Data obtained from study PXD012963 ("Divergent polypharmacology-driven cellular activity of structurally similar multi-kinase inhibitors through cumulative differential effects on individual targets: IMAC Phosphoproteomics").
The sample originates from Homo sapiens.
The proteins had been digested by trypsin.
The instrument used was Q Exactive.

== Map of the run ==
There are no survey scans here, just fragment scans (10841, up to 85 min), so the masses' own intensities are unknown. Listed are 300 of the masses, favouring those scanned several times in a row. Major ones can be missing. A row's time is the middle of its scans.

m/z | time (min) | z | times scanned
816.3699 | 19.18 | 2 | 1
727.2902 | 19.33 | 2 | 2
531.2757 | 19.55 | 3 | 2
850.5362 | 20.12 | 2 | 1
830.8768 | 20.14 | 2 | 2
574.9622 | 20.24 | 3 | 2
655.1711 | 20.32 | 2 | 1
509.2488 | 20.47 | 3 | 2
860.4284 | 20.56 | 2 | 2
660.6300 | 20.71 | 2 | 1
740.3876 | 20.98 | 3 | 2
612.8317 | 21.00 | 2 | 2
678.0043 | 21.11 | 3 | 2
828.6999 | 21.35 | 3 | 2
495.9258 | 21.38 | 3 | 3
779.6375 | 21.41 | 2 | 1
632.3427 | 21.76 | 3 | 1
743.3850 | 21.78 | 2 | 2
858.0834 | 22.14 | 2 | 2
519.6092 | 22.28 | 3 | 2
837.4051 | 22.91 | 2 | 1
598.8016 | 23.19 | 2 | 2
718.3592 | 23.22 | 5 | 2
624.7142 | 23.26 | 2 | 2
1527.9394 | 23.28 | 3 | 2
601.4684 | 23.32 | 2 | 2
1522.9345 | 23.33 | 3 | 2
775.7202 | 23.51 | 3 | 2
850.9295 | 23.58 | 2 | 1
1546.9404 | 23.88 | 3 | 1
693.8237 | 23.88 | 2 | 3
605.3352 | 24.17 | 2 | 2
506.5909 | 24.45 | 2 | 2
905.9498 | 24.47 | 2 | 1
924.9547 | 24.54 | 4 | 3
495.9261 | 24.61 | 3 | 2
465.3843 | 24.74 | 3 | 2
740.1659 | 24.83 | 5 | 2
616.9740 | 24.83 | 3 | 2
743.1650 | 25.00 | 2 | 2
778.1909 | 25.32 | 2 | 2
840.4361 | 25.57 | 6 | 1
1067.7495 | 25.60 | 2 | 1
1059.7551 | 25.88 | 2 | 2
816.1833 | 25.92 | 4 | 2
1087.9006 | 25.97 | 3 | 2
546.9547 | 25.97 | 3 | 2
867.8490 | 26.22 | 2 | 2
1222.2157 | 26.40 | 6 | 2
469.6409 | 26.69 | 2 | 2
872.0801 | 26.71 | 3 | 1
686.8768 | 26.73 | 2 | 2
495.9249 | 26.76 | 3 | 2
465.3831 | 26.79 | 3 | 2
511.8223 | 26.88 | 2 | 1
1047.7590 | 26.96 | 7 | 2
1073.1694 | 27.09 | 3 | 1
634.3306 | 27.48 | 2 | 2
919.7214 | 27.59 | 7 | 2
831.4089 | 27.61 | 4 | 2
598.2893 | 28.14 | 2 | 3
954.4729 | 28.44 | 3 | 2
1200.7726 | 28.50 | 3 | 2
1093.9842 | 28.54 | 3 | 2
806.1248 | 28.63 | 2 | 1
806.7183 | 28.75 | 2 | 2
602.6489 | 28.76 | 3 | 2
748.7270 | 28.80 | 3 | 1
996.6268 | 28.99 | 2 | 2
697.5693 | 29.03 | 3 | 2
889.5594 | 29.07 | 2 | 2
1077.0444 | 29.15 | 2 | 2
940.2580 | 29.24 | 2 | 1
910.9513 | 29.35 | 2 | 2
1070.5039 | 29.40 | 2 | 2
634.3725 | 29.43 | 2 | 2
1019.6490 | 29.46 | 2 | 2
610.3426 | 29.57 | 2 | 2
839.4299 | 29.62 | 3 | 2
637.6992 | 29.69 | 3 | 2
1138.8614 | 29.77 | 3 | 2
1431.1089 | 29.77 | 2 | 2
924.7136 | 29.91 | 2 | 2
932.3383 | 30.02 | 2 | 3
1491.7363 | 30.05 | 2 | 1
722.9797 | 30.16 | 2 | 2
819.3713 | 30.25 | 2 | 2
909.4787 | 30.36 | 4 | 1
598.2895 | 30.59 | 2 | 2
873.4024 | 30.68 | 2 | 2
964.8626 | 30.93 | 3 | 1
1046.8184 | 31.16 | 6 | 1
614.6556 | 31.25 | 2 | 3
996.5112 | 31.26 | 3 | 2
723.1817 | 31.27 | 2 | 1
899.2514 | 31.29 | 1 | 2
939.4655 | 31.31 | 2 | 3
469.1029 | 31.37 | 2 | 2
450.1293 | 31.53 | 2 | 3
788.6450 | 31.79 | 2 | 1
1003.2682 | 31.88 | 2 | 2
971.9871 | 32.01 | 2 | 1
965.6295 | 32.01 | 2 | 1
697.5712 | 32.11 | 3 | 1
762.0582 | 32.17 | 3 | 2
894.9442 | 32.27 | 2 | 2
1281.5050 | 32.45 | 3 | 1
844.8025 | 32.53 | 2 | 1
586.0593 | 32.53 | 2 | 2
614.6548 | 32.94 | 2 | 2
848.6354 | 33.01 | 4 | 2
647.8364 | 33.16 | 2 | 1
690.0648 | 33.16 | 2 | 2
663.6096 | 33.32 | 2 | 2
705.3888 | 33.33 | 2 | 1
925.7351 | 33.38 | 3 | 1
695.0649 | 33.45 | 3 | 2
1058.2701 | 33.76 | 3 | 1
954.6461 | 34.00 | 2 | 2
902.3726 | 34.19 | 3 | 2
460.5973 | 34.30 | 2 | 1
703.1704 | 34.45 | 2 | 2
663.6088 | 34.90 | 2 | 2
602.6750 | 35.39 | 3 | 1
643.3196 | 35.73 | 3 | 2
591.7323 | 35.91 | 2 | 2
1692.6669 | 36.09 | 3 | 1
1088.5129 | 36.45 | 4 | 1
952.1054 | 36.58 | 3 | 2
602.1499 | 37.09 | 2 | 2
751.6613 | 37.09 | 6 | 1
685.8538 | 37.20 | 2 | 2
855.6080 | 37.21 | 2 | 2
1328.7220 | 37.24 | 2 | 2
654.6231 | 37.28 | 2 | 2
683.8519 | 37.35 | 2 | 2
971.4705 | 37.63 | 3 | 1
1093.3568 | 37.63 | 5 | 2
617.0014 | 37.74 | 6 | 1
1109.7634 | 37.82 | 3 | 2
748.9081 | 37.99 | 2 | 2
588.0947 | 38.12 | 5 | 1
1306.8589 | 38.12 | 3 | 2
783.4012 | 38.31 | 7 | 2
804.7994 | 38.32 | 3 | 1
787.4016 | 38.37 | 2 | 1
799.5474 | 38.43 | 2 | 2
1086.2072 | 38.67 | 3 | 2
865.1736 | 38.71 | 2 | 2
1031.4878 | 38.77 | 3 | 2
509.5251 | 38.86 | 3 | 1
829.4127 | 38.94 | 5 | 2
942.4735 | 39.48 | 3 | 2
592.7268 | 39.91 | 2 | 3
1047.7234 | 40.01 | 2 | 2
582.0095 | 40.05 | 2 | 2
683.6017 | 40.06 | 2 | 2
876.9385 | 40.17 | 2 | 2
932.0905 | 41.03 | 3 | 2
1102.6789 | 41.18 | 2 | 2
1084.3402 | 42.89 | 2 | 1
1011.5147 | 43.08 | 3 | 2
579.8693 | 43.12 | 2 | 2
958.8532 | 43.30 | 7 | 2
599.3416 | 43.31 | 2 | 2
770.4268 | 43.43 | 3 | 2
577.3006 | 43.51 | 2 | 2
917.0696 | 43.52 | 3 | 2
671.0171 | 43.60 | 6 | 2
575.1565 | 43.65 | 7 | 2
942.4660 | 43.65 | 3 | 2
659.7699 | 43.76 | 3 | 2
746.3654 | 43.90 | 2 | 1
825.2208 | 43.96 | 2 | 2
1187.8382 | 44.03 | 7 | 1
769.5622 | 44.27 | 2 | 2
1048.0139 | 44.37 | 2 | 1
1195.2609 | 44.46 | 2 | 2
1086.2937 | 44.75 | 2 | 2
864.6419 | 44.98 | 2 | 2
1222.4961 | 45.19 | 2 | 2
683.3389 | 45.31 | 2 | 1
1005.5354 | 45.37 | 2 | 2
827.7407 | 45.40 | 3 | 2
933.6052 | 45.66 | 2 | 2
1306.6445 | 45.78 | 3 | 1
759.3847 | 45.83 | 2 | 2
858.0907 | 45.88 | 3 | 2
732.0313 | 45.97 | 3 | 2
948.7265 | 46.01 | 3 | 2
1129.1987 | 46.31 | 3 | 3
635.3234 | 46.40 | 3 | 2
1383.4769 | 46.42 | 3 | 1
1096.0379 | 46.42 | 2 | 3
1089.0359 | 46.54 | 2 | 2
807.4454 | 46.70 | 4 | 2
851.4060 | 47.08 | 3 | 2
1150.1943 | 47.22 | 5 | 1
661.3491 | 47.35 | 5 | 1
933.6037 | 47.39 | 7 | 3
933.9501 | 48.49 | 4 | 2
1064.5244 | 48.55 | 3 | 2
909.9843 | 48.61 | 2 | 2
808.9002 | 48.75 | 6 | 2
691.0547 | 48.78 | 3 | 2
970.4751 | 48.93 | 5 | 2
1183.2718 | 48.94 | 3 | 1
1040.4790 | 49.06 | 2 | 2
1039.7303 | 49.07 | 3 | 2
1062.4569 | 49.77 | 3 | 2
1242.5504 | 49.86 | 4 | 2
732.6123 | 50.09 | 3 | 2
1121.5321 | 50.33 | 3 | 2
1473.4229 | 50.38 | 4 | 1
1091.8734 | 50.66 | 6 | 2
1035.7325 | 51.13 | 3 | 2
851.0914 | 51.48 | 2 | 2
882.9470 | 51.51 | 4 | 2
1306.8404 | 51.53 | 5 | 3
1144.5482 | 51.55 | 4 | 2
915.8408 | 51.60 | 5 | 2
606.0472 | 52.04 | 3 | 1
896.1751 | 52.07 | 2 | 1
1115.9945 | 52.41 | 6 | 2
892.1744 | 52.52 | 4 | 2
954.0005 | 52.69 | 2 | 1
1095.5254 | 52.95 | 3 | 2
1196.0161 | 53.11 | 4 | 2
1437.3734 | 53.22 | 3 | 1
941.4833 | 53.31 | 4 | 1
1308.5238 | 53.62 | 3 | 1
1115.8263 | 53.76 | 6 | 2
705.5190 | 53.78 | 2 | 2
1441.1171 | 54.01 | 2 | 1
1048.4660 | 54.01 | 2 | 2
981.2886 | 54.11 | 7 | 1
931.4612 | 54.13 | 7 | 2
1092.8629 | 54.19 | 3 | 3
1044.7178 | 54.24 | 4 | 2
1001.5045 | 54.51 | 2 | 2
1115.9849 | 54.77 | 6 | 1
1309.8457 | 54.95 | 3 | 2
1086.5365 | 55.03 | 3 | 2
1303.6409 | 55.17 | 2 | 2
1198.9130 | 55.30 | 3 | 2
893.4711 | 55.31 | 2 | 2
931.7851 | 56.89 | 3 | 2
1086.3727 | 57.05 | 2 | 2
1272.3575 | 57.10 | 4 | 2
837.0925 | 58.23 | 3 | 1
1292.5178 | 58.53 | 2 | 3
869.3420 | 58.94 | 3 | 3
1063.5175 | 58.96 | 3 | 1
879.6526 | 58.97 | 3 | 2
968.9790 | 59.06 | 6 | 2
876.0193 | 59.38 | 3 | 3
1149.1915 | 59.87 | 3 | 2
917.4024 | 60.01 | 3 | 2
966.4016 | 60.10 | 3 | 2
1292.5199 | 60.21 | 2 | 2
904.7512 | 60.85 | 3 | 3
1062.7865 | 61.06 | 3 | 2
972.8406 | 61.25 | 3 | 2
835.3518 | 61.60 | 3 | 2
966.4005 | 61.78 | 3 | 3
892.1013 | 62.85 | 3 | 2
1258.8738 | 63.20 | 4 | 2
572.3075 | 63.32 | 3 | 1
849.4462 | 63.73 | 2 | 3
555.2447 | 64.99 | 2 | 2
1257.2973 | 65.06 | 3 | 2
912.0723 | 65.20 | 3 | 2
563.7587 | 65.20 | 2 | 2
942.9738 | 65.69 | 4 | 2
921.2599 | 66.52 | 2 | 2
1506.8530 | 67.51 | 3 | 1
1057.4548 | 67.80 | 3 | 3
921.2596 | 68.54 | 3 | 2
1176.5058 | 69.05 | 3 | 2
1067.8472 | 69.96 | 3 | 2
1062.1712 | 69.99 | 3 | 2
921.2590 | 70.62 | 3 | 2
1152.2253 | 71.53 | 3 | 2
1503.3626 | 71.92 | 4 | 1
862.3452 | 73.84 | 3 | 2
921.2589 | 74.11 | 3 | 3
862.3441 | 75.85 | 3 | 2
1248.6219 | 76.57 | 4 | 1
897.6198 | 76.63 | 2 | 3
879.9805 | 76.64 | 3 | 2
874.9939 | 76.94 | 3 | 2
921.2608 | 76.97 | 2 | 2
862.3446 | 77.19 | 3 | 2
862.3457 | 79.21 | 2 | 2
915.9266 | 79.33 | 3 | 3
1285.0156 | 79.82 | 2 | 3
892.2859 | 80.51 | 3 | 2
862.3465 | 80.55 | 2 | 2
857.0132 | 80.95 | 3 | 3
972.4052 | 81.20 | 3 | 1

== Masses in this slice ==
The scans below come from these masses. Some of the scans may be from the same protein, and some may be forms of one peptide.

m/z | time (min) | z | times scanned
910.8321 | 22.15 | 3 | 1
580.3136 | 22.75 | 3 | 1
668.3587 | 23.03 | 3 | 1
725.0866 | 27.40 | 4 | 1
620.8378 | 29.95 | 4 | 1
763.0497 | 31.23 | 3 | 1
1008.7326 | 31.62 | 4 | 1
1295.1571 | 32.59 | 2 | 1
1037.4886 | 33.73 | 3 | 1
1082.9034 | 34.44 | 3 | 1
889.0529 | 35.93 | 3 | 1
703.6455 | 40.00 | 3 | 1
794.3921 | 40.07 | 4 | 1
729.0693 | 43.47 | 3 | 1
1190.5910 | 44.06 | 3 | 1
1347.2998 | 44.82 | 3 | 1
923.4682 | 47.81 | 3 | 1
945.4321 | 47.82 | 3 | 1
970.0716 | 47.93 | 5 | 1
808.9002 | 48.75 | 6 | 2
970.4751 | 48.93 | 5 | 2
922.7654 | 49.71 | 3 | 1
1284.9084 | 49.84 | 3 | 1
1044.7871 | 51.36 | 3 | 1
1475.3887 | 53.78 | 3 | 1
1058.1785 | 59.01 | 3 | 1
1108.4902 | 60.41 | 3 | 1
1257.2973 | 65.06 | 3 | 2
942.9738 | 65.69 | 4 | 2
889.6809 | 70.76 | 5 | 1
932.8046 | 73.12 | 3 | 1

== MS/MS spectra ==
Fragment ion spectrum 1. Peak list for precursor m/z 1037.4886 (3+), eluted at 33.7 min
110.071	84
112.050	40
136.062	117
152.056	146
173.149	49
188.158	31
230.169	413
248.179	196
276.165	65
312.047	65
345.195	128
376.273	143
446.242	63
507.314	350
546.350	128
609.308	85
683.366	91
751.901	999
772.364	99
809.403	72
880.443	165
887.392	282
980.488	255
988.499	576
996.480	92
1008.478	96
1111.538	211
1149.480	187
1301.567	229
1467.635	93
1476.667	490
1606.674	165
Proposed peptide: (+229.16)-DTYYDFDAEAADHK(+229.16)QEEDMK(+229.16) as its M+2 isotope (confidence 99%)
Marked peaks:
751.90,y8²⁺
230.17,tag ion
507.31,y2
887.39,b5
980.49,y13²⁺
1301.57,b18²⁺
1111.54,y15²⁺
1149.48,b7
880.44,y11²⁺
1606.67,b12
376.27,y1
345.20,b1
772.36,b4
1008.48,y6
683.37,y7²⁺
609.31,b3
110.07,immonium H
809.40,y9²⁺
446.24,b2

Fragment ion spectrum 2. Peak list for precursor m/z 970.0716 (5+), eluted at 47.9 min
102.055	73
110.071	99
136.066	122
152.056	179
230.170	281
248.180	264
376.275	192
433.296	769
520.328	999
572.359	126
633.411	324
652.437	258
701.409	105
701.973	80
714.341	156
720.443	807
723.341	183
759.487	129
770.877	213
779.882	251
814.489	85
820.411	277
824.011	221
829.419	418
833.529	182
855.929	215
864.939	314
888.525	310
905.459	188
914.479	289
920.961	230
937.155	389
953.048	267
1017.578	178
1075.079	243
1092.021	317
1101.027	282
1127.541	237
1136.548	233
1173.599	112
Proposed peptide: (+229.16)-C(+57.02)GS(+79.97)GPVHISGQHLVAVEEDAESEDEEEEDVK(+229.16)LLSISGK(+229.16) (confidence 35%); or (+229.16)-C(+57.02)GSGPVHISGQHLVAVEEDAES(+79.97)EDEEEEDVK(+229.16)LLSISGK(+229.16) (confidence 30%); or (+229.16)-C(+57.02)GSGPVHIS(+79.97)GQHLVAVEEDAESEDEEEEDVK(+229.16)LLSISGK(+229.16) (confidence 20%)
The peaks do not settle the modification site.
Marked peaks, taking the likeliest candidate:
520.33,y3
720.44,y5
433.30,y2
633.41,y4
888.53,y12²⁺
230.17,tag ion
953.05,y13²⁺
652.44,y8²⁺
1075.08,y15²⁺
824.01,y11²⁺
376.28,y1
833.53,y6
1017.58,y14²⁺
759.49,y10²⁺
572.36,internal DVK(+229.16)
110.07,immonium H
701.97,y9²⁺
102.06,immonium E

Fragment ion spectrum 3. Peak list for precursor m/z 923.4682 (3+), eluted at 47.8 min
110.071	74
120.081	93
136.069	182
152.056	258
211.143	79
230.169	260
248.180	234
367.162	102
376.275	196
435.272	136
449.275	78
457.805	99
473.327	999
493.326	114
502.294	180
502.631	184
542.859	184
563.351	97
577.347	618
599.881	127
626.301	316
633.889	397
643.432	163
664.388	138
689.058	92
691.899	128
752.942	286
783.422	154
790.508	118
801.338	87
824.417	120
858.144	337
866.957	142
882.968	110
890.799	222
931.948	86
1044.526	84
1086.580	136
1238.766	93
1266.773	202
Proposed peptide: (+229.16)-K(+229.16)VVEAVNS(+79.97)DSDS(+79.97)EFGIPK(+229.16) (confidence 50%); or (+229.16)-K(+229.16)VVEAVNS(+79.97)DS(+79.97)DSEFGIPK(+229.16) (confidence 35%); or (+229.16)-K(+229.16)VVEAVNSDS(+79.97)DS(+79.97)EFGIPK(+229.16) (confidence 10%)
The peaks do not settle the modification site.
Marked peaks, taking the likeliest candidate:
473.33,y2
230.17,tag ion
890.80,parent-H3PO4³⁺
376.28,y1
542.86,b6²⁺
643.43,y4
691.90,b9-H3PO4²⁺
599.88,b7²⁺
790.51,y5
493.33,b5²⁺
457.81,b4²⁺
120.08,immonium F

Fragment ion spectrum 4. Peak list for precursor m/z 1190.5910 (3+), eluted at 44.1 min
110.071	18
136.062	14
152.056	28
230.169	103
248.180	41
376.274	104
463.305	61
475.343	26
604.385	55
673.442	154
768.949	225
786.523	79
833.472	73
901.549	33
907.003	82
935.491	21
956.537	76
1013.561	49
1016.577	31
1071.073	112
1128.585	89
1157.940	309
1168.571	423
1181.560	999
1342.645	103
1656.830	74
Proposed peptide: (+229.16)-SK(+229.16)K(+229.16)GGEFDEFVNDDT(+79.97)DDDLPISK(+229.16) as its M+2 isotope (confidence 99%)
Marked peaks:
768.95,b8²⁺
673.44,y4
1071.07,b13²⁺
376.27,y1
1342.65,b18-H3PO4²⁺
230.17,tag ion
1128.59,b14²⁺
907.00,b10²⁺
786.52,y5
956.54,b11²⁺
833.47,b9²⁺
463.31,y2
1013.56,b12²⁺
901.55,y6
1016.58,y7

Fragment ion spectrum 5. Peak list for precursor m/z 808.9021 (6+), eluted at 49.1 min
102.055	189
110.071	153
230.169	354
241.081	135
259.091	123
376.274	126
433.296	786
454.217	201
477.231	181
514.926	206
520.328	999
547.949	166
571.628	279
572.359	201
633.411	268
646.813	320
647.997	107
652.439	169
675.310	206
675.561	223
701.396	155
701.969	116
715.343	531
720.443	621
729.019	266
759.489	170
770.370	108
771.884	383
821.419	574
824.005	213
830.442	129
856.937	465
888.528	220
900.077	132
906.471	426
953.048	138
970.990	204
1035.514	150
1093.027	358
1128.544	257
Proposed peptide: (+229.16)-C(+57.02)GS(+79.97)GPVHISGQ(+0.98)HLVAVEEDAESEDEEEEDVK(+229.16)LLSISGK(+229.16) as its M+1 isotope (confidence 90%)
Marked peaks:
520.33,y3
433.30,y2
720.44,y5
821.42,b14-H3PO4²⁺
715.34,b12-H3PO4²⁺
856.94,b15-H3PO4²⁺
906.47,b16-H3PO4²⁺
771.88,b13-H3PO4²⁺
1093.03,b19-H3PO4²⁺
230.17,tag ion
646.81,b11-H3PO4²⁺
633.41,y4
1128.54,b20-H3PO4²⁺
888.53,y12²⁺
824.01,y11²⁺
970.99,b17-H3PO4²⁺
572.36,internal DVK(+229.16)
102.06,immonium E
759.49,y10²⁺
652.44,y8²⁺
701.40,internal EDVK(+229.16)
110.07,immonium H
1035.51,b18-H3PO4²⁺
953.05,y13²⁺
241.08,internal EE-H2O
376.27,y1
259.09,internal EE
701.97,y9²⁺

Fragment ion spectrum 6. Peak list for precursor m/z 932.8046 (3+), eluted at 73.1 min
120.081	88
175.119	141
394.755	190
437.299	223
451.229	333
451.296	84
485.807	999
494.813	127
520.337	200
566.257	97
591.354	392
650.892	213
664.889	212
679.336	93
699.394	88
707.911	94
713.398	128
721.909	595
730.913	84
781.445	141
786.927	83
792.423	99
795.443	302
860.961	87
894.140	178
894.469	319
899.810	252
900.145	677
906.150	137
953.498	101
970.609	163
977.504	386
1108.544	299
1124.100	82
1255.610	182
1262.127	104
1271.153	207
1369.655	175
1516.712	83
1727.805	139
Proposed peptide: (+229.16)-K(+229.16)SNIS(+79.97)PNFNFMGQLLDFER as its M+1 isotope (confidence 99%)
Marked peaks:
485.81,b5-H3PO4²⁺
900.15,parent-H3PO4³⁺ 13C
721.91,b9-H3PO4²⁺
591.35,b7-H3PO4²⁺
977.50,y8
451.23,y3
795.44,b10-H3PO4²⁺
1108.54,y9
899.81,parent-H3PO4³⁺
664.89,b8-H3PO4²⁺
394.76,b3²⁺
1255.61,y10
1369.66,y11
970.61,b5-H3PO4
175.12,y1
1727.81,y14
953.50,b13-H3PO4²⁺
792.42,y6
566.26,y4
679.34,y5
120.08,immonium F
860.96,b11-H3PO4²⁺
451.30,b4²⁺
1516.71,y12
1124.10,b16-H3PO4²⁺

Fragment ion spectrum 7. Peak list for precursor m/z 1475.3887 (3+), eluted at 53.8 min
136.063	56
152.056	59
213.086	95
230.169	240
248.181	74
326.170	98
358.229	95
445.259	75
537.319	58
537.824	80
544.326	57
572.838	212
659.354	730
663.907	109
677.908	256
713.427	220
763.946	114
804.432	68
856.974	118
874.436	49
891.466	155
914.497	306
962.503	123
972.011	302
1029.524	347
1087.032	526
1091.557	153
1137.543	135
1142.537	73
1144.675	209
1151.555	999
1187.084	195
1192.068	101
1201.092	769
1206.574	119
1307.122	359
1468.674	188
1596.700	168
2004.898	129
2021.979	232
Proposed peptide: (+229.16)-QSVDGK(+229.16)APLATGEDDDDEVPDLVENFDEASK(+229.16)NEAN as its M+3 isotope (confidence 55%); or (+229.16)-QSVDGK(+229.16)APLATGEDDDDEVPDLVEN(+0.98)FDEASK(+229.16)NEAN as its M+2 isotope (confidence 40%)
Deamidation and a 13C precursor both add about 1 Da.
Marked peaks, taking the likeliest candidate:
1151.56,b18²⁺
1201.09,b19²⁺
659.35,b4
1087.03,b17²⁺
1307.12,b21²⁺
1029.52,b16²⁺
914.50,b14²⁺
972.01,b15²⁺
677.91,b9²⁺
230.17,tag ion
713.43,b10²⁺
572.84,b7²⁺
1144.68,b7
891.47,y6
1091.56,y8
962.50,y7
1206.57,y9
856.97,b13²⁺
763.95,b11²⁺
1192.07,b19-H2O²⁺
326.17,internal EVP
213.09,internal PD
358.23,b1
537.82,b6²⁺ 13C
445.26,b2
1142.54,b18-H2O²⁺
804.43,y5
537.32,b6²⁺
544.33,b3
874.44,y6-NH3

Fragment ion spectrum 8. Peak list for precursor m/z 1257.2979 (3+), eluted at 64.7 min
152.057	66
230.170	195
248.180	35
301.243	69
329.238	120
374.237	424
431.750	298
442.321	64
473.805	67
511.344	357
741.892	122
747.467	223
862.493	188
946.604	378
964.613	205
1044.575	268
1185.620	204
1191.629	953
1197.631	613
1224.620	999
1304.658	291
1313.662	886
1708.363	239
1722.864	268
Proposed peptide: (+229.16)-VLS(+79.97)PLRS(+79.97)PPLIGSESAYESFLSADDK(+229.16)ASGR as its M+2 isotope (confidence 30%); or (+229.16)-VLS(+79.97)PLRSPPLIGS(+79.97)ESAYESFLSADDK(+229.16)ASGR as its M+2 isotope (confidence 10%); or (+229.16)-VLS(+79.97)PLRSPPLIGSES(+79.97)AYESFLSADDK(+229.16)ASGR as its M+2 isotope (confidence 10%)
The peaks do not settle the modification site.
Marked peaks, taking the likeliest candidate:
1313.66,y23²⁺
374.24,y5²⁺
511.34,b3-H3PO4
431.75,y6²⁺
1304.66,y23-H2O²⁺
1044.58,b7-H3PO4
747.47,y5
230.17,tag ion
862.49,y6
741.89,y12²⁺
329.24,b1
301.24,a1
442.32,b2

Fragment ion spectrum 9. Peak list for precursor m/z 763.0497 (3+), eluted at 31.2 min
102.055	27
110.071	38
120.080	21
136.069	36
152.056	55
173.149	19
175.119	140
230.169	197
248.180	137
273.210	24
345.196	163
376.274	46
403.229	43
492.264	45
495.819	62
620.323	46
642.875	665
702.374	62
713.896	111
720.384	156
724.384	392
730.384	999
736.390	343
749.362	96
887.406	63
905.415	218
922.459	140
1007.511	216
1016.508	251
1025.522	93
Proposed peptide: (+229.16)-DFQESS(+79.97)PQK(+229.16)GLEVER (confidence 85%); or (+229.16)-DFQES(+79.97)SPQK(+229.16)GLEVER (confidence 15%)
The peaks do not settle the modification site.
Marked peaks, taking the likeliest candidate:
730.38,parent-H3PO4³⁺
642.88,y9²⁺
905.42,b6-H3PO4
230.17,tag ion
345.20,b1
175.12,y1
749.36,b4
702.37,y6
620.32,b3
492.26,b2
403.23,y3
102.06,immonium E
120.08,immonium F

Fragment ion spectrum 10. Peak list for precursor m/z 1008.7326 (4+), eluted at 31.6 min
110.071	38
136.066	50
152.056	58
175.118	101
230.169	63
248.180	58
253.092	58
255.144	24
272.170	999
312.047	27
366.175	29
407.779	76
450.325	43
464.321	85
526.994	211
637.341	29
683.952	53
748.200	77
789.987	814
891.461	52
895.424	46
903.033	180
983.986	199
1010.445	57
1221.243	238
Proposed peptide: (+229.16)-K(+229.16)VQIPVSRPDPEPVS(+79.97)DNEEDSYDEEIHDPR as its M+2 isotope (confidence 35%); or (+229.16)-K(+229.16)VQIPVSRPDPEPVSDNEEDS(+79.97)YDEEIHDPR as its M+2 isotope (confidence 30%); or (+229.16)-K(+229.16)VQIPVSRPDPEPVSDNEEDSY(+79.97)DEEIHDPR as its M+2 isotope (confidence 20%); or (+229.16)-K(+229.16)VQIPVSRPDPEPVS(+79.97)DN(+0.98)EEDSYDEEIHDPR as its M+1 isotope (confidence 5%)
Marked peaks, taking the likeliest candidate:
272.17,y2
789.99,b10²⁺
526.99,b10³⁺
903.03,b12²⁺
175.12,y1
464.32,b4²⁺
407.78,b3²⁺
230.17,tag ion
253.09,internal HD
1010.45,y8
683.95,b8²⁺
895.42,y7
110.07,immonium H
637.34,y5
366.18,internal IHD
255.14,y2-NH3

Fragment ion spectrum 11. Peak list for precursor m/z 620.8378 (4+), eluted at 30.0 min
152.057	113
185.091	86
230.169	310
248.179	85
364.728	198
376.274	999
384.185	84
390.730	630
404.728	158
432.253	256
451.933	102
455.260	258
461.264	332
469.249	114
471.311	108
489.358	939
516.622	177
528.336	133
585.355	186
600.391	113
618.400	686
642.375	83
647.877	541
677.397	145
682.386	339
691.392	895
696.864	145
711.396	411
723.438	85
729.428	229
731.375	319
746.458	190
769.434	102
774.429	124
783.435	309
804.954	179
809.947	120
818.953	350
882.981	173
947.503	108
Proposed peptide: (+229.16)-LGAGGGS(+79.97)PEK(+229.16)SPSAQELK(+229.16) (confidence 99%)
Marked peaks:
376.27,y1
489.36,y2
691.39,b11-H3PO4²⁺
618.40,y3
647.88,b10-H3PO4²⁺
711.40,b7-H3PO4
818.95,b14-H3PO4²⁺
731.38,b11-H2O²⁺
230.17,tag ion
783.44,b13-H3PO4²⁺
729.43,y4-NH3
364.73,y4-H2O²⁺
746.46,y4
585.36,b5
882.98,b15-H3PO4²⁺
696.86,b10²⁺
528.34,b4
600.39,y3-H2O
947.50,b16-H3PO4²⁺
471.31,b3
185.09,internal SP
723.44,y9²⁺
384.19,internal PSAQ
642.38,b6

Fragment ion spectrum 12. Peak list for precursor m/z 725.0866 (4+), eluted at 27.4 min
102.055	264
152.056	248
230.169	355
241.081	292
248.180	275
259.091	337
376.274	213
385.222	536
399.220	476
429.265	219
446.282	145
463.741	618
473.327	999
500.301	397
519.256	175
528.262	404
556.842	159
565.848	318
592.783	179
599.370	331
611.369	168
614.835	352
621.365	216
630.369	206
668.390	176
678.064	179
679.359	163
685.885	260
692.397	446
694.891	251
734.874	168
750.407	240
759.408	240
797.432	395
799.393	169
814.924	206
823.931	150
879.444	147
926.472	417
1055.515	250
Proposed peptide: (+229.16)-AQAVS(+79.97)EEEEEEEGK(+229.16)SSS(+79.97)PK(+229.16) (confidence 70%); or (+229.16)-AQAVS(+79.97)EEEEEEEGK(+229.16)SS(+79.97)SPK(+229.16) (confidence 15%); or (+229.16)-AQAVS(+79.97)EEEEEEEGK(+229.16)S(+79.97)SSPK(+229.16) (confidence 10%)
The peaks do not settle the modification site.
Marked peaks, taking the likeliest candidate:
473.33,y2
926.47,b7-H3PO4
500.30,b3
797.43,b6-H3PO4
230.17,tag ion
614.84,y7²⁺
259.09,internal EE
599.37,b4
565.85,y7-H3PO4²⁺
241.08,internal EE-H2O
102.06,immonium E
694.89,y9-H3PO4²⁺
1055.52,b8-H3PO4
759.41,y10-H3PO4²⁺
429.27,b2
376.27,y1
630.37,y8-H3PO4²⁺
668.39,b5-H3PO4
799.39,y10-H2O²⁺
734.87,y9-H2O²⁺
679.36,y8²⁺
823.93,y11-H3PO4²⁺

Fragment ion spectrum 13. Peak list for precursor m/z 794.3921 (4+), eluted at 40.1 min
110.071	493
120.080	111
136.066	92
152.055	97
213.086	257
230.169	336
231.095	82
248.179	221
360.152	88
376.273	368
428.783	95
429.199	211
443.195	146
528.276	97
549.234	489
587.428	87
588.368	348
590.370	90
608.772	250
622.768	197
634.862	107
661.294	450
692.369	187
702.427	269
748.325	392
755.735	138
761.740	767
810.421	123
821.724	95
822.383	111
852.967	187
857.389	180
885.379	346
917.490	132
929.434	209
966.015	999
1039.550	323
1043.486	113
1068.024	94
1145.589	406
Proposed peptide: (+229.16)-DGSGDSHPDFPEDADIDLK(+229.16)DVDK(+229.16) (confidence 99%)
Marked peaks:
966.02,y13²⁺
110.07,immonium H
549.23,b9²⁺
661.29,b5
1145.59,y16²⁺
748.33,b6
376.27,y1
588.37,y6²⁺
885.38,b7
230.17,tag ion
1039.55,y14²⁺
702.43,y8²⁺
213.09,internal PD
622.77,b10²⁺
852.97,y11²⁺
857.39,a7
443.20,b7²⁺
917.49,y12²⁺
120.08,immonium F
590.37,y3
360.15,internal PDF

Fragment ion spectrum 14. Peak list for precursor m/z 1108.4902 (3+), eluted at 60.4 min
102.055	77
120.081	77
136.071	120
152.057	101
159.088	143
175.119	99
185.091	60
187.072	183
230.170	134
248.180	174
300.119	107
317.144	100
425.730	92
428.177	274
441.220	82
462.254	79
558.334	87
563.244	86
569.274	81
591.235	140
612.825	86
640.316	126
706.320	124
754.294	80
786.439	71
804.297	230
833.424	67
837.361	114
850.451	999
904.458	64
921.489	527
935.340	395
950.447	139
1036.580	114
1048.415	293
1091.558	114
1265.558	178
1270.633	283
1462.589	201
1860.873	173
Proposed peptide: (+229.16)-S(+79.97)YEDMIGEEVPSDQYYWAPLAQHER as its M+1 isotope (confidence 99%)
Marked peaks:
850.45,y7
921.49,y8
935.34,b5
1048.42,b6
1270.63,y10
428.18,internal PSDQ
804.30,b4
1462.59,b10
187.07,internal GE
1265.56,b9-H3PO4
1860.87,y15
950.45,b6-H3PO4
230.17,tag ion
640.32,y5
706.32,b4-H3PO4
837.36,b5-H3PO4
300.12,internal PSD
175.12,y1
425.73,y7²⁺
441.22,y3
569.27,y4
462.25,b2-H3PO4
102.06,immonium E
833.42,y7-NH3
904.46,y8-NH3
185.09,internal PS

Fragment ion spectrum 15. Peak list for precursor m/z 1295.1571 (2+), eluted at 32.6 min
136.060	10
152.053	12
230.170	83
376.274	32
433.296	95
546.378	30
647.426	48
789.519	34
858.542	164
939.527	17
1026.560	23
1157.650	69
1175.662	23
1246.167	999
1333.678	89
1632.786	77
Proposed peptide: (+229.16)-TTK(+229.16)S(+79.97)PSDSGYSYETIGK(+229.16) as its M+1 isotope (confidence 98%)
Marked peaks:
858.54,b4-H3PO4
433.30,y2
1333.68,y10
230.17,tag ion
1632.79,y13
1157.65,b7-H3PO4
647.43,y4
789.52,b3
376.27,y1
546.38,y3
1026.56,y7
939.53,y6

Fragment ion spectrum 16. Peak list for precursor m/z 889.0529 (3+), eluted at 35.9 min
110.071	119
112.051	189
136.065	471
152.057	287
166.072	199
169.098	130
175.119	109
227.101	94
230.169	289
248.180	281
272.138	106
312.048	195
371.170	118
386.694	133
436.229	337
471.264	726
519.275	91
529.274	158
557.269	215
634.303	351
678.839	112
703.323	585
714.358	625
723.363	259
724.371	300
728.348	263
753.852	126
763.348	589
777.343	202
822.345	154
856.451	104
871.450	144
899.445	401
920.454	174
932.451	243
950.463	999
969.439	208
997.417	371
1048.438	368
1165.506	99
Proposed peptide: (+229.16)-SAMDS(+79.97)PVPASM(+15.99)FAPEPSS(+79.97)PGAAR (confidence 75%); or (+229.16)-SAMDS(+79.97)PVPASM(+15.99)FAPEPS(+79.97)SPGAAR (confidence 15%)
The peaks do not settle the modification site.
Marked peaks, taking the likeliest candidate:
950.46,y10-H3PO4
471.26,y5
703.32,b5-H3PO4
899.45,b7-H3PO4
997.42,b7
1048.44,y10
634.30,b4
724.37,y8-H3PO4
230.17,tag ion
822.35,y8
175.12,y1
1165.51,b9
227.10,internal PE
519.28,b3

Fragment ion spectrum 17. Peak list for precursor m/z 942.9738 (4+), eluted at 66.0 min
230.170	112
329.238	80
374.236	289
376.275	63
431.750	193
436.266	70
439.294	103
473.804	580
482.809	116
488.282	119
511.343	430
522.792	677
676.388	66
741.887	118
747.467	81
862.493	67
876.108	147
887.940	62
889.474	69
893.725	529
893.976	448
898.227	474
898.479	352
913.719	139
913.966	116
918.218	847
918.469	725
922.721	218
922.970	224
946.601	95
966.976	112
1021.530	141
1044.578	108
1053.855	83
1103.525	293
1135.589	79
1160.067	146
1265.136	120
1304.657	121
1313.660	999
Proposed peptide: (+229.16)-VLS(+79.97)PLRS(+79.97)PPLIGSESAYESFLSADDK(+229.16)ASGR as its M+1 isotope (confidence 90%)
Marked peaks:
1313.66,y23²⁺
918.22,parent-H3PO4⁴⁺
918.47,b14²⁺
522.79,b7-H3PO4²⁺
511.34,b3-H3PO4
1103.53,y19²⁺
374.24,y5²⁺
431.75,y6²⁺
876.11,y23³⁺
1160.07,y20²⁺
1304.66,y23-H2O²⁺
1265.14,y22²⁺
488.28,b6²⁺
741.89,y12²⁺
966.98,y16²⁺
230.17,tag ion
1044.58,b7-H3PO4
439.29,b6-H3PO4²⁺
1053.86,y27³⁺
747.47,y5
329.24,b1
1135.59,y9
862.49,y6
676.39,b10-H3PO4²⁺
887.94,y14²⁺

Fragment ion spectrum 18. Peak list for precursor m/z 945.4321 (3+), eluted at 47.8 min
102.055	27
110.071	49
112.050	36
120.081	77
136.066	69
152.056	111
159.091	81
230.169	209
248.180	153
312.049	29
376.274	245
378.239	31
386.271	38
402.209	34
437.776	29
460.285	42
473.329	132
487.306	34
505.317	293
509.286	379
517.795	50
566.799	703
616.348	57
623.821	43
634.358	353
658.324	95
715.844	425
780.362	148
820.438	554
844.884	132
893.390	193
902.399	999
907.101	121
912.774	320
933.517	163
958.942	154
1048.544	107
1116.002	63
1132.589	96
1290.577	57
Proposed peptide: (+229.16)-RIQQFDDGGS(+79.97)DEEDIWEEK(+229.16) (confidence 99%)
Marked peaks:
902.40,b14-H3PO4²⁺
566.80,b7²⁺
820.44,y4
715.84,b11-H3PO4²⁺
509.29,b6²⁺
634.36,y3
912.77,parent-H3PO4³⁺
505.32,y2
376.27,y1
230.17,tag ion
933.52,y5
958.94,b15-H3PO4²⁺
780.36,b12-H3PO4²⁺
844.88,b13-H3PO4²⁺
1048.54,y6
1132.59,b7
159.09,immonium W
120.08,immonium F
616.35,y3-H2O
623.82,b9²⁺
386.27,b1
487.31,y2-H2O
402.21,y4-NH3²⁺
378.24,b4²⁺
102.06,immonium E

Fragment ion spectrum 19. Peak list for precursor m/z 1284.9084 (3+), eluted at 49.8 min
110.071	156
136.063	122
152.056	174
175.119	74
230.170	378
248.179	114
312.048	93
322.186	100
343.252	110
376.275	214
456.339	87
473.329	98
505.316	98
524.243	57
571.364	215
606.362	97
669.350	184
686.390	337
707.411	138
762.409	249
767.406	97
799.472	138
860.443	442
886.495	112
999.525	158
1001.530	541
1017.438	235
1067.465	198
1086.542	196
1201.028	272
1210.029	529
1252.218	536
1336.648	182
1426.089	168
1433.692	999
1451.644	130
Proposed peptide: (+229.16)-LLDDISN(+0.98)GYDDSEDGGHTLGDPSYSYETTEK(+229.16) (confidence 95%)
Marked peaks:
1433.69,y10
1001.53,b7
230.17,tag ion
686.39,b4
1017.44,b17²⁺
571.36,b3
376.28,y1
1086.54,y7
1336.65,b10
999.53,y6
110.07,immonium H
707.41,y4
799.47,b5
886.50,b6
343.25,b1
505.32,y2
606.36,y3
456.34,b2

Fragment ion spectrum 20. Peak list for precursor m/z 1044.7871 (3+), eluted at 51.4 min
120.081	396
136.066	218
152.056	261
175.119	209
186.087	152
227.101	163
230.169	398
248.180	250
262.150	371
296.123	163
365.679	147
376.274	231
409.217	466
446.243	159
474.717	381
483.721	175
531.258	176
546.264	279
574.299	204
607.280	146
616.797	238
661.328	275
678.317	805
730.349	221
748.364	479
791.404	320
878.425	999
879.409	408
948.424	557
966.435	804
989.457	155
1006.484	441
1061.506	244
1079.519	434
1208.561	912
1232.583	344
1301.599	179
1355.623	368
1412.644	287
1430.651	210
Proposed peptide: (+229.16)-SEQSSMSIEFGQESPEQS(+79.97)LAM(+15.99)DFSR (confidence 50%); or (+229.16)-SEQSSMSIEFGQES(+79.97)PEQSLAM(+15.99)DFSR (confidence 50%)
The peaks do not settle the modification site.
Marked peaks, taking the likeliest candidate:
1208.56,b9
678.32,y6-CH4SO
966.44,b7
948.42,b7-H2O
748.36,b5
409.22,y3
1079.52,b8
879.41,b6
230.17,tag ion
120.08,immonium F
262.15,y2
1355.62,b10
791.40,y7-CH4SO
1412.64,b11
661.33,b4
1061.51,b8-H2O
730.35,b5-H2O
175.12,y1
574.30,b3
227.10,internal PE
446.24,b2
186.09,internal GQ
607.28,y5-CH4SO

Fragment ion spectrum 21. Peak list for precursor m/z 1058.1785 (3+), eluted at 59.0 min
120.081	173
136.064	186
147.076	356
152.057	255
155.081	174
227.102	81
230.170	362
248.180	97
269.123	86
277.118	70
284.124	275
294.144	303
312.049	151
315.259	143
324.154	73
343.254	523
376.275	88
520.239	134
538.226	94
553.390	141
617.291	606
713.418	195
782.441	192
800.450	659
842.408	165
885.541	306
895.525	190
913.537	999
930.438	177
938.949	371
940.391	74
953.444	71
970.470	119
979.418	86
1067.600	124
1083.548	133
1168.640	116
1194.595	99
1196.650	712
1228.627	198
Proposed peptide: (+229.16)-LPLC(+57.02)SLPGEPGNGPDQQLQRS(+79.97)PPEFQ as its M+2 isotope (confidence 98%)
Marked peaks:
913.54,b6
1196.65,b9
800.45,b5
617.29,y5
343.25,b1
938.95,y17-H3PO4²⁺
230.17,tag ion
147.08,y1
885.54,a6
294.14,y2
284.12,internal PGE
1228.63,b21-H3PO4²⁺
713.42,b4
782.44,b5-H2O
895.53,b6-H2O
155.08,internal PG
120.08,immonium F
842.41,y7-H3PO4
315.26,a1
553.39,b3
520.24,y4
1083.55,y9-H3PO4
1067.60,b8
970.47,y8-H3PO4
538.23,internal PGNGPD
269.12,internal PGN
979.42,y17-NH3²⁺
227.10,internal EP
940.39,y7
324.15,internal PPE
277.12,y2-NH3

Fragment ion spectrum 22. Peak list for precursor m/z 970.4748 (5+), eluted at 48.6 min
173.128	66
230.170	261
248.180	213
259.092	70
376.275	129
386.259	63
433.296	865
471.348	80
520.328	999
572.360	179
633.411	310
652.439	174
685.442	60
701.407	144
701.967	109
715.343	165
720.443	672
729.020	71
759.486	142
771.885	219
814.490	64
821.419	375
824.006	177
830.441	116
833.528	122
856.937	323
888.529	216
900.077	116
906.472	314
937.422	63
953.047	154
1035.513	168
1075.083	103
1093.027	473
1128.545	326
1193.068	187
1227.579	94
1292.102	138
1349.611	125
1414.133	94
Proposed peptide: (+229.16)-C(+57.02)GS(+79.97)GPVHISGQ(+0.98)HLVAVEEDAESEDEEEEDVK(+229.16)LLSISGK(+229.16) as its M+1 isotope (confidence 90%)
Marked peaks:
520.33,y3
433.30,y2
720.44,y5
1093.03,b19-H3PO4²⁺
821.42,b14-H3PO4²⁺
1128.55,b20-H3PO4²⁺
856.94,b15-H3PO4²⁺
906.47,b16-H3PO4²⁺
633.41,y4
230.17,tag ion
771.89,b13-H3PO4²⁺
888.53,y12²⁺
1193.07,b21-H3PO4²⁺
572.36,internal DVK(+229.16)
824.01,y11²⁺
652.44,y8²⁺
1035.51,b18-H3PO4²⁺
715.34,b12-H3PO4²⁺
953.05,y13²⁺
759.49,y10²⁺
376.28,y1
833.53,y6
701.97,y9²⁺
1075.08,y15²⁺
471.35,internal K(+229.16)L
259.09,internal EE
685.44,internal DVK(+229.16)L

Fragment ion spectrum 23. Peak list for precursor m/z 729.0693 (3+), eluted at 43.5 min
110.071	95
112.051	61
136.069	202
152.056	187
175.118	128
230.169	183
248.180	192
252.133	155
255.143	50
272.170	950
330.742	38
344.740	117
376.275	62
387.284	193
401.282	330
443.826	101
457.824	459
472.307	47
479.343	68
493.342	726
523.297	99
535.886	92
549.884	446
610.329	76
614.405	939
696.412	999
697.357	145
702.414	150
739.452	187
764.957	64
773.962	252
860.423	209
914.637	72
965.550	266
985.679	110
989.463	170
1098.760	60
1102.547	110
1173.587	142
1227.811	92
Proposed peptide: (+229.16)-K(+229.16)TILALEYSSPAT(+79.97)PR (confidence 55%); or (+229.16)-K(+229.16)TILALEYSS(+79.97)PATPR (confidence 40%)
The peaks do not settle the modification site.
Marked peaks, taking the likeliest candidate:
696.41,parent-H3PO4³⁺
272.17,y2
614.41,b7²⁺
493.34,b5²⁺
457.82,b4²⁺
549.88,b6²⁺
401.28,b3²⁺
773.96,b10-H2O²⁺
860.42,y8-H3PO4
739.45,b9²⁺
230.17,tag ion
989.46,y9-H3PO4
697.36,y7-H3PO4
1173.59,y11-H3PO4
175.12,y1
344.74,b2²⁺
985.68,b5
1102.55,y10-H3PO4
523.30,y5-H3PO4
1227.81,b7
610.33,y6-H3PO4
914.64,b4
1098.76,b6
255.14,y2-NH3

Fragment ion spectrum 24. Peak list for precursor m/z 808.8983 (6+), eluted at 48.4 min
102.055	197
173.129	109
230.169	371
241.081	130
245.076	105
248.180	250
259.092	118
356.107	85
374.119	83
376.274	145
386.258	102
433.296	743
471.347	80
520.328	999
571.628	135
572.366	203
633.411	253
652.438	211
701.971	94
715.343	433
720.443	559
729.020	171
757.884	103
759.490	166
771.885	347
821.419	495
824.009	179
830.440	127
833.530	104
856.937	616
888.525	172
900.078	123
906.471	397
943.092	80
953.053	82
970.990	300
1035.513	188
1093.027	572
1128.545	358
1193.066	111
Proposed peptide: (+229.16)-C(+57.02)GS(+79.97)GPVHISGQ(+0.98)HLVAVEEDAESEDEEEEDVK(+229.16)LLSISGK(+229.16) as its M+1 isotope (confidence 90%)
Marked peaks:
520.33,y3
433.30,y2
856.94,b15-H3PO4²⁺
1093.03,b19-H3PO4²⁺
720.44,y5
821.42,b14-H3PO4²⁺
715.34,b12-H3PO4²⁺
906.47,b16-H3PO4²⁺
230.17,tag ion
1128.55,b20-H3PO4²⁺
771.89,b13-H3PO4²⁺
970.99,b17-H3PO4²⁺
633.41,y4
652.44,y8²⁺
102.06,immonium E
1035.51,b18-H3PO4²⁺
824.01,y11²⁺
888.53,y12²⁺
759.49,y10²⁺
376.27,y1
241.08,internal EE-H2O
259.09,internal EE
1193.07,b21-H3PO4²⁺
245.08,internal ED
833.53,y6
701.97,y9²⁺
356.11,internal EED-H2O
374.12,internal EED
953.05,y13²⁺
471.35,internal K(+229.16)L

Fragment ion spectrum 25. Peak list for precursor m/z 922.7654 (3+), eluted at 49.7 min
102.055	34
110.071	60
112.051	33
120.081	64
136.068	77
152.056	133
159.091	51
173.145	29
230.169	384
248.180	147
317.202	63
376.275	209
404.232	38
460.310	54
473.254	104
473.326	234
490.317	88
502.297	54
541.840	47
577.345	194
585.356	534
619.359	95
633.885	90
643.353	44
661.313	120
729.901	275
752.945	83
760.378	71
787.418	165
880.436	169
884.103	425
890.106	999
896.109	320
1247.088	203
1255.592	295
Proposed peptide: (+229.16)-SSS(+79.97)FSSWDDSSDSYWK(+229.16)K(+229.16) (confidence 50%); or (+229.16)-SSSFS(+79.97)SWDDSSDSYWK(+229.16)K(+229.16) (confidence 25%); or (+229.16)-SSSFSS(+79.97)WDDSSDSYWK(+229.16)K(+229.16) (confidence 10%); or (+229.16)-SS(+79.97)SFSSWDDSSDSYWK(+229.16)K(+229.16) (confidence 10%)
The peaks do not settle the modification site.
Marked peaks, taking the likeliest candidate:
890.11,parent-H3PO4³⁺
585.36,y5²⁺
230.17,tag ion
729.90,y8²⁺
376.28,y1
787.42,y9²⁺
473.25,b3-H3PO4
120.08,immonium F
317.20,b1
460.31,y3²⁺
159.09,immonium W
541.84,y4²⁺
404.23,b2

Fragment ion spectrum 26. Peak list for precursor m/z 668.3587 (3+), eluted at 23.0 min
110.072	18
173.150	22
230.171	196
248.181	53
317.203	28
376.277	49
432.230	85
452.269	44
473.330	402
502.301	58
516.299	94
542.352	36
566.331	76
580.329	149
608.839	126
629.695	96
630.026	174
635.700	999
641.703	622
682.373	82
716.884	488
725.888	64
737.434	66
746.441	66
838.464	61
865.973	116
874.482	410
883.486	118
Proposed peptide: (+229.16)-SDK(+229.16)NQQGFS(+79.97)PK(+229.16) (confidence 99%)
Marked peaks:
635.70,parent-H3PO4³⁺
716.88,b9-H3PO4²⁺
473.33,y2
230.17,tag ion
580.33,b6²⁺
608.84,b7²⁺
516.30,b5²⁺
432.23,b2
682.37,b8²⁺
746.44,y5-H3PO4
737.43,y9-H3PO4²⁺
376.28,y1
452.27,b4²⁺
542.35,y3-H3PO4
317.20,b1

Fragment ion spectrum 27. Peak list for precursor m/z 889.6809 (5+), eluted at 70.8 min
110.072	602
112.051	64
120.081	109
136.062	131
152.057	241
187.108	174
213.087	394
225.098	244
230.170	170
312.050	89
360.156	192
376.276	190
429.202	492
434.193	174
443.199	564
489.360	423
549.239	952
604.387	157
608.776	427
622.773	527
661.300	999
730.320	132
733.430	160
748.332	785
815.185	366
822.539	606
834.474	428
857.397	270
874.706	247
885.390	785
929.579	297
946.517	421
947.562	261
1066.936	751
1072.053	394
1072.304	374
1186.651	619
Proposed peptide: (+229.16)-DGSGDSHPDFPEDADIDLK(+229.16)DVDK(+229.16)ILLITEDLK(+229.16) as its M+2 isotope (confidence 90%)
Marked peaks:
661.30,b5
549.24,b9²⁺
748.33,b6
885.39,b7
822.54,y10²⁺
110.07,immonium H
443.20,b7²⁺
622.77,b10²⁺
834.47,y5
489.36,y2
213.09,internal PD
815.19,y15³⁺
929.58,y12²⁺
857.40,a7
947.56,y6
225.10,internal SH
360.16,internal PDF
376.28,y1
434.19,b7-H2O²⁺
230.17,tag ion
733.43,y4
604.39,y3
730.32,b6-H2O
120.08,immonium F

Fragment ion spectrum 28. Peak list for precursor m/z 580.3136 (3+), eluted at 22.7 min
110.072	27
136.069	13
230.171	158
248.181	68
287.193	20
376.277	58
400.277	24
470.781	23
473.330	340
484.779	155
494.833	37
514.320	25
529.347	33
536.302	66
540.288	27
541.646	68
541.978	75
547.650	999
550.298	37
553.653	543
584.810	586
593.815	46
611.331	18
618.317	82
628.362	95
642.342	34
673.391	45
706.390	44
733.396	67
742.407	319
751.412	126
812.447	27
Proposed peptide: (+229.16)-GINGGPSRMS(+79.97)PK(+229.16) (confidence 90%)
Marked peaks:
547.65,parent-H3PO4³⁺
584.81,b10-H3PO4²⁺
473.33,y2
230.17,tag ion
484.78,b8²⁺
628.36,b5
376.28,y1
673.39,y4-H3PO4
550.30,b9²⁺
812.45,b7
514.32,b3
400.28,b2
287.19,b1
611.33,b5-NH3

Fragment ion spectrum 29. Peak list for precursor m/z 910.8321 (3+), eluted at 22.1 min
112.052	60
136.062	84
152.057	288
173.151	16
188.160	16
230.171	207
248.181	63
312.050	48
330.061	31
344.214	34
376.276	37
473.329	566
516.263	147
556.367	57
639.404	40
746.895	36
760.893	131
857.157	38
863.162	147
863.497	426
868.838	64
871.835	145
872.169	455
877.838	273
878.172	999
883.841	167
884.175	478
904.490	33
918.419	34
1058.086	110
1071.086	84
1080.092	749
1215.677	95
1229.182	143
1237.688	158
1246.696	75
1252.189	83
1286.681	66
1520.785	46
Proposed peptide: (+229.16)-NGDIC(+57.02)ETSGK(+229.16)PK(+229.16)TT(+79.97)PK(+229.16) as its M+1 isotope (confidence 80%)
Marked peaks:
878.17,parent-H3PO4³⁺ 13C
1080.09,b14-H3PO4²⁺
473.33,y2
877.84,parent-H3PO4³⁺
230.17,tag ion
516.26,b3
760.89,b10²⁺
556.37,y3-H3PO4
1520.79,b10
376.28,y1
918.42,b6
344.21,b1
904.49,parent-H2O³⁺

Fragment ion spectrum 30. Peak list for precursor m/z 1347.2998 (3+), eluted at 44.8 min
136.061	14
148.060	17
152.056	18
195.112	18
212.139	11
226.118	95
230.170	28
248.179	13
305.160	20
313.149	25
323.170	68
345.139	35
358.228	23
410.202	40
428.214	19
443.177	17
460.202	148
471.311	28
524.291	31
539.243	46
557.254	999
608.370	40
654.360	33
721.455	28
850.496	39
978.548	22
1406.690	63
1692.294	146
Proposed peptide: (+229.16)-QLHLEGAS(+79.97)LELSDDDTESK(+229.16)TSDVNETQPPQSE as its M+2 isotope (confidence 20%); or (+229.16)-QLHLEGASLELSDDDTES(+79.97)K(+229.16)TSDVNETQPPQSE as its M+2 isotope (confidence 20%); or (+229.16)-QLHLEGASLELS(+79.97)DDDTESK(+229.16)TSDVNETQPPQSE as its M+2 isotope (confidence 20%); or (+229.16)-QLHLEGASLELSDDDTESK(+229.16)TS(+79.97)DVNETQPPQSE as its M+2 isotope (confidence 15%)
The peaks do not settle the modification site.
Marked peaks, taking the likeliest candidate:
557.25,y5
460.20,y4
226.12,internal QP
323.17,internal QPP
1406.69,b22-H3PO4²⁺
539.24,y5-H2O
410.20,internal PPQS
608.37,b3
850.50,b5
345.14,y3-H2O
524.29,b8-H3PO4²⁺
230.17,tag ion
721.46,b4
471.31,b2
313.15,internal PQS
358.23,b1
978.55,b7
195.11,internal PP
148.06,y1
443.18,y4-NH3

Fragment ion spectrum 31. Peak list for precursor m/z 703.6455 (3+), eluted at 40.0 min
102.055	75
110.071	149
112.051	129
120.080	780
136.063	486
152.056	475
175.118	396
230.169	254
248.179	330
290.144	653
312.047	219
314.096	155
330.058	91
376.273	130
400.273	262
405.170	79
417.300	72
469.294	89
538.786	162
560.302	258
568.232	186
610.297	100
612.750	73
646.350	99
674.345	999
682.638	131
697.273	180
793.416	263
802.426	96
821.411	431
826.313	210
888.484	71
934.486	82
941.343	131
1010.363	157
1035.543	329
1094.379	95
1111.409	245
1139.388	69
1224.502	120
Proposed peptide: (+229.16)-GLC(+57.02)NFLM(+15.99)SDEEYDDR (confidence 99%)
Marked peaks:
674.35,b4
120.08,immonium F
290.14,y2
821.41,b5
175.12,y1
793.42,a5
400.27,b2
560.30,b3
230.17,tag ion
1111.41,y9-CH4SO
826.31,y6
568.23,y4
697.27,y5
1010.36,y8-H2O
941.34,y7
646.35,a4
934.49,b6
405.17,y3
102.06,immonium E

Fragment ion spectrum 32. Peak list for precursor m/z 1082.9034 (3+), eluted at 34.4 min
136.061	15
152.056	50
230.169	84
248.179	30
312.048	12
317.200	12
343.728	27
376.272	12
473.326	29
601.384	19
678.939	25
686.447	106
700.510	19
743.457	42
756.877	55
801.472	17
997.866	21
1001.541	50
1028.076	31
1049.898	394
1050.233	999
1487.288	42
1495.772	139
Proposed peptide: (+229.16)-LK(+229.16)FS(+79.97)DDEEEEEVVK(+229.16)DGRPK(+229.16) as its M+1 isotope (confidence 90%)
Marked peaks:
686.45,y4
230.17,tag ion
1001.54,y13²⁺
743.46,y9²⁺
473.33,y2
343.73,y4²⁺
678.94,y8²⁺
700.51,b2
801.47,y5
376.27,y1

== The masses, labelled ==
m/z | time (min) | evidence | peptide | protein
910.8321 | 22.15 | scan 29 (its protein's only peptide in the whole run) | (+229.16)-NGDIC(+57.02)ETSGK(+229.16)PK(+229.16)TT(+79.97)PK(+229.16) as its M+1 isotope (uncertain) | SMN1, if the peptide is right (rests on one peptide)
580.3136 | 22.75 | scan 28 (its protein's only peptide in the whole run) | (+229.16)-GINGGPSRMS(+79.97)PK(+229.16) | ATXN2L (rests on one peptide)
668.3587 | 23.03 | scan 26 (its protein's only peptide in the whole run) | (+229.16)-SDK(+229.16)NQQGFS(+79.97)PK(+229.16) | KIF15 (rests on one peptide)
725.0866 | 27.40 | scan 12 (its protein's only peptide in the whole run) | (+229.16)-AQAVS(+79.97)EEEEEEEGK(+229.16)SSS(+79.97)PK(+229.16) (site uncertain) | DDX24 (rests on one peptide)
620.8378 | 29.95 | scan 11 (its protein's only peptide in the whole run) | (+229.16)-LGAGGGS(+79.97)PEK(+229.16)SPSAQELK(+229.16) | STUB1 (rests on one peptide)
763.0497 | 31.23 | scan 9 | (+229.16)-DFQESS(+79.97)PQK(+229.16)GLEVER (site uncertain) | MAP1A
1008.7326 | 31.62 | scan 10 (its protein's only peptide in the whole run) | (+229.16)-K(+229.16)VQIPVSRPDPEPVS(+79.97)DNEEDSYDEEIHDPR as its M+2 isotope (modification uncertain) | TJP1 (or a close relative) (rests on one peptide)
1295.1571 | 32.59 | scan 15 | (+229.16)-TTK(+229.16)S(+79.97)PSDSGYSYETIGK(+229.16) as its M+1 isotope | MAP1B
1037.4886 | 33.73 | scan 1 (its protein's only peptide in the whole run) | (+229.16)-DTYYDFDAEAADHK(+229.16)QEEDMK(+229.16) as its M+2 isotope | SUPT6H (rests on one peptide)
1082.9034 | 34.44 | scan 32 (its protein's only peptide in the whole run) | (+229.16)-LK(+229.16)FS(+79.97)DDEEEEEVVK(+229.16)DGRPK(+229.16) as its M+1 isotope | PRRC2B (rests on one peptide)
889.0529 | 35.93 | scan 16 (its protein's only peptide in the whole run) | (+229.16)-SAMDS(+79.97)PVPASM(+15.99)FAPEPSS(+79.97)PGAAR (site uncertain) | GTPBP1 (rests on one peptide)
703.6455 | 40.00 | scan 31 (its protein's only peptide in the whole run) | (+229.16)-GLC(+57.02)NFLM(+15.99)SDEEYDDR | GTF3C4 (rests on one peptide)
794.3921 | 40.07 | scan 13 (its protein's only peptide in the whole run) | (+229.16)-DGSGDSHPDFPEDADIDLK(+229.16)DVDK(+229.16) | PPID (rests on one peptide)
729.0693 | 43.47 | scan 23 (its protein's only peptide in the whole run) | (+229.16)-K(+229.16)TILALEYSSPAT(+79.97)PR (site uncertain) | XKR7 (rests on one peptide)
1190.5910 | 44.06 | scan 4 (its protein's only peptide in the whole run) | (+229.16)-SK(+229.16)K(+229.16)GGEFDEFVNDDT(+79.97)DDDLPISK(+229.16) as its M+2 isotope | CTR9 (rests on one peptide)
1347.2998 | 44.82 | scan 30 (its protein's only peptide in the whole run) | (+229.16)-QLHLEGAS(+79.97)LELSDDDTESK(+229.16)TSDVNETQPPQSE as its M+2 isotope (only a guess) | MYH10, if the peptide is right (rests on one peptide)
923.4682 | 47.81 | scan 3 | (+229.16)-K(+229.16)VVEAVNS(+79.97)DSDS(+79.97)EFGIPK(+229.16) (site uncertain) | TOP2B
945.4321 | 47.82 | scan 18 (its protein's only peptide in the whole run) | (+229.16)-RIQQFDDGGS(+79.97)DEEDIWEEK(+229.16) | PPP6R3 (rests on one peptide)
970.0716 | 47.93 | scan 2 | (+229.16)-C(+57.02)GS(+79.97)GPVHISGQHLVAVEEDAESEDEEEEDVK(+229.16)LLSISGK(+229.16) (site uncertain) | NPM1
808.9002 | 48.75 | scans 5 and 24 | (+229.16)-C(+57.02)GS(+79.97)GPVHISGQ(+0.98)HLVAVEEDAESEDEEEEDVK(+229.16)LLSISGK(+229.16) as its M+1 isotope | NPM1
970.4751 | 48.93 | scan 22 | (+229.16)-C(+57.02)GS(+79.97)GPVHISGQ(+0.98)HLVAVEEDAESEDEEEEDVK(+229.16)LLSISGK(+229.16) as its M+1 isotope | NPM1
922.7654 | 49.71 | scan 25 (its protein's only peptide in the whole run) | (+229.16)-SSS(+79.97)FSSWDDSSDSYWK(+229.16)K(+229.16) (site uncertain) | ARFGAP3 (rests on one peptide)
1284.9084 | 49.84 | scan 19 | (+229.16)-LLDDISN(+0.98)GYDDSEDGGHTLGDPSYSYETTEK(+229.16) | MAP1B
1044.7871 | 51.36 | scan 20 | (+229.16)-SEQSSMSIEFGQESPEQS(+79.97)LAM(+15.99)DFSR (site uncertain) | MAP1B
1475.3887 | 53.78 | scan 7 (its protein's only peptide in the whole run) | (+229.16)-QSVDGK(+229.16)APLATGEDDDDEVPDLVENFDEASK(+229.16)NEAN as its M+3 isotope (uncertain) | BTF3 (rests on one peptide)
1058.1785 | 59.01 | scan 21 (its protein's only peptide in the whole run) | (+229.16)-LPLC(+57.02)SLPGEPGNGPDQQLQRS(+79.97)PPEFQ as its M+2 isotope | ATXN7L3B (rests on one peptide)
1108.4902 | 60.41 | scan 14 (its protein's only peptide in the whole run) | (+229.16)-S(+79.97)YEDMIGEEVPSDQYYWAPLAQHER as its M+1 isotope | CTNND1 (rests on one peptide)
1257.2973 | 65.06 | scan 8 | (+229.16)-VLS(+79.97)PLRS(+79.97)PPLIGSESAYESFLSADDK(+229.16)ASGR as its M+2 isotope (only a guess) | MAP1B, if the peptide is right
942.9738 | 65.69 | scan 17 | (+229.16)-VLS(+79.97)PLRS(+79.97)PPLIGSESAYESFLSADDK(+229.16)ASGR as its M+1 isotope | MAP1B
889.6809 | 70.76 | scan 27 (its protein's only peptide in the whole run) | (+229.16)-DGSGDSHPDFPEDADIDLK(+229.16)DVDK(+229.16)ILLITEDLK(+229.16) as its M+2 isotope | PPID (rests on one peptide)
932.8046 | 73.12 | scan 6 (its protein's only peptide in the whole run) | (+229.16)-K(+229.16)SNIS(+79.97)PNFNFMGQLLDFER as its M+1 isotope | DUSP7 (or a close relative) (rests on one peptide)

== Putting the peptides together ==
- Scans 13 and 27: 2 peptides of Peptidyl-prolyl cis-trans isomerase D (PPID, Q08752). These scans cover residues 196-227 of its 370 residues.
- Scans 15, 17, 19 and 20: 4 peptides of Microtubule-associated protein 1B (MAP1B, P46821). These scans cover residues 1394-1423, 1640-1664, 1912-1928 and 1983-2013 of its 2468 residues. Scan 8 may belong here too.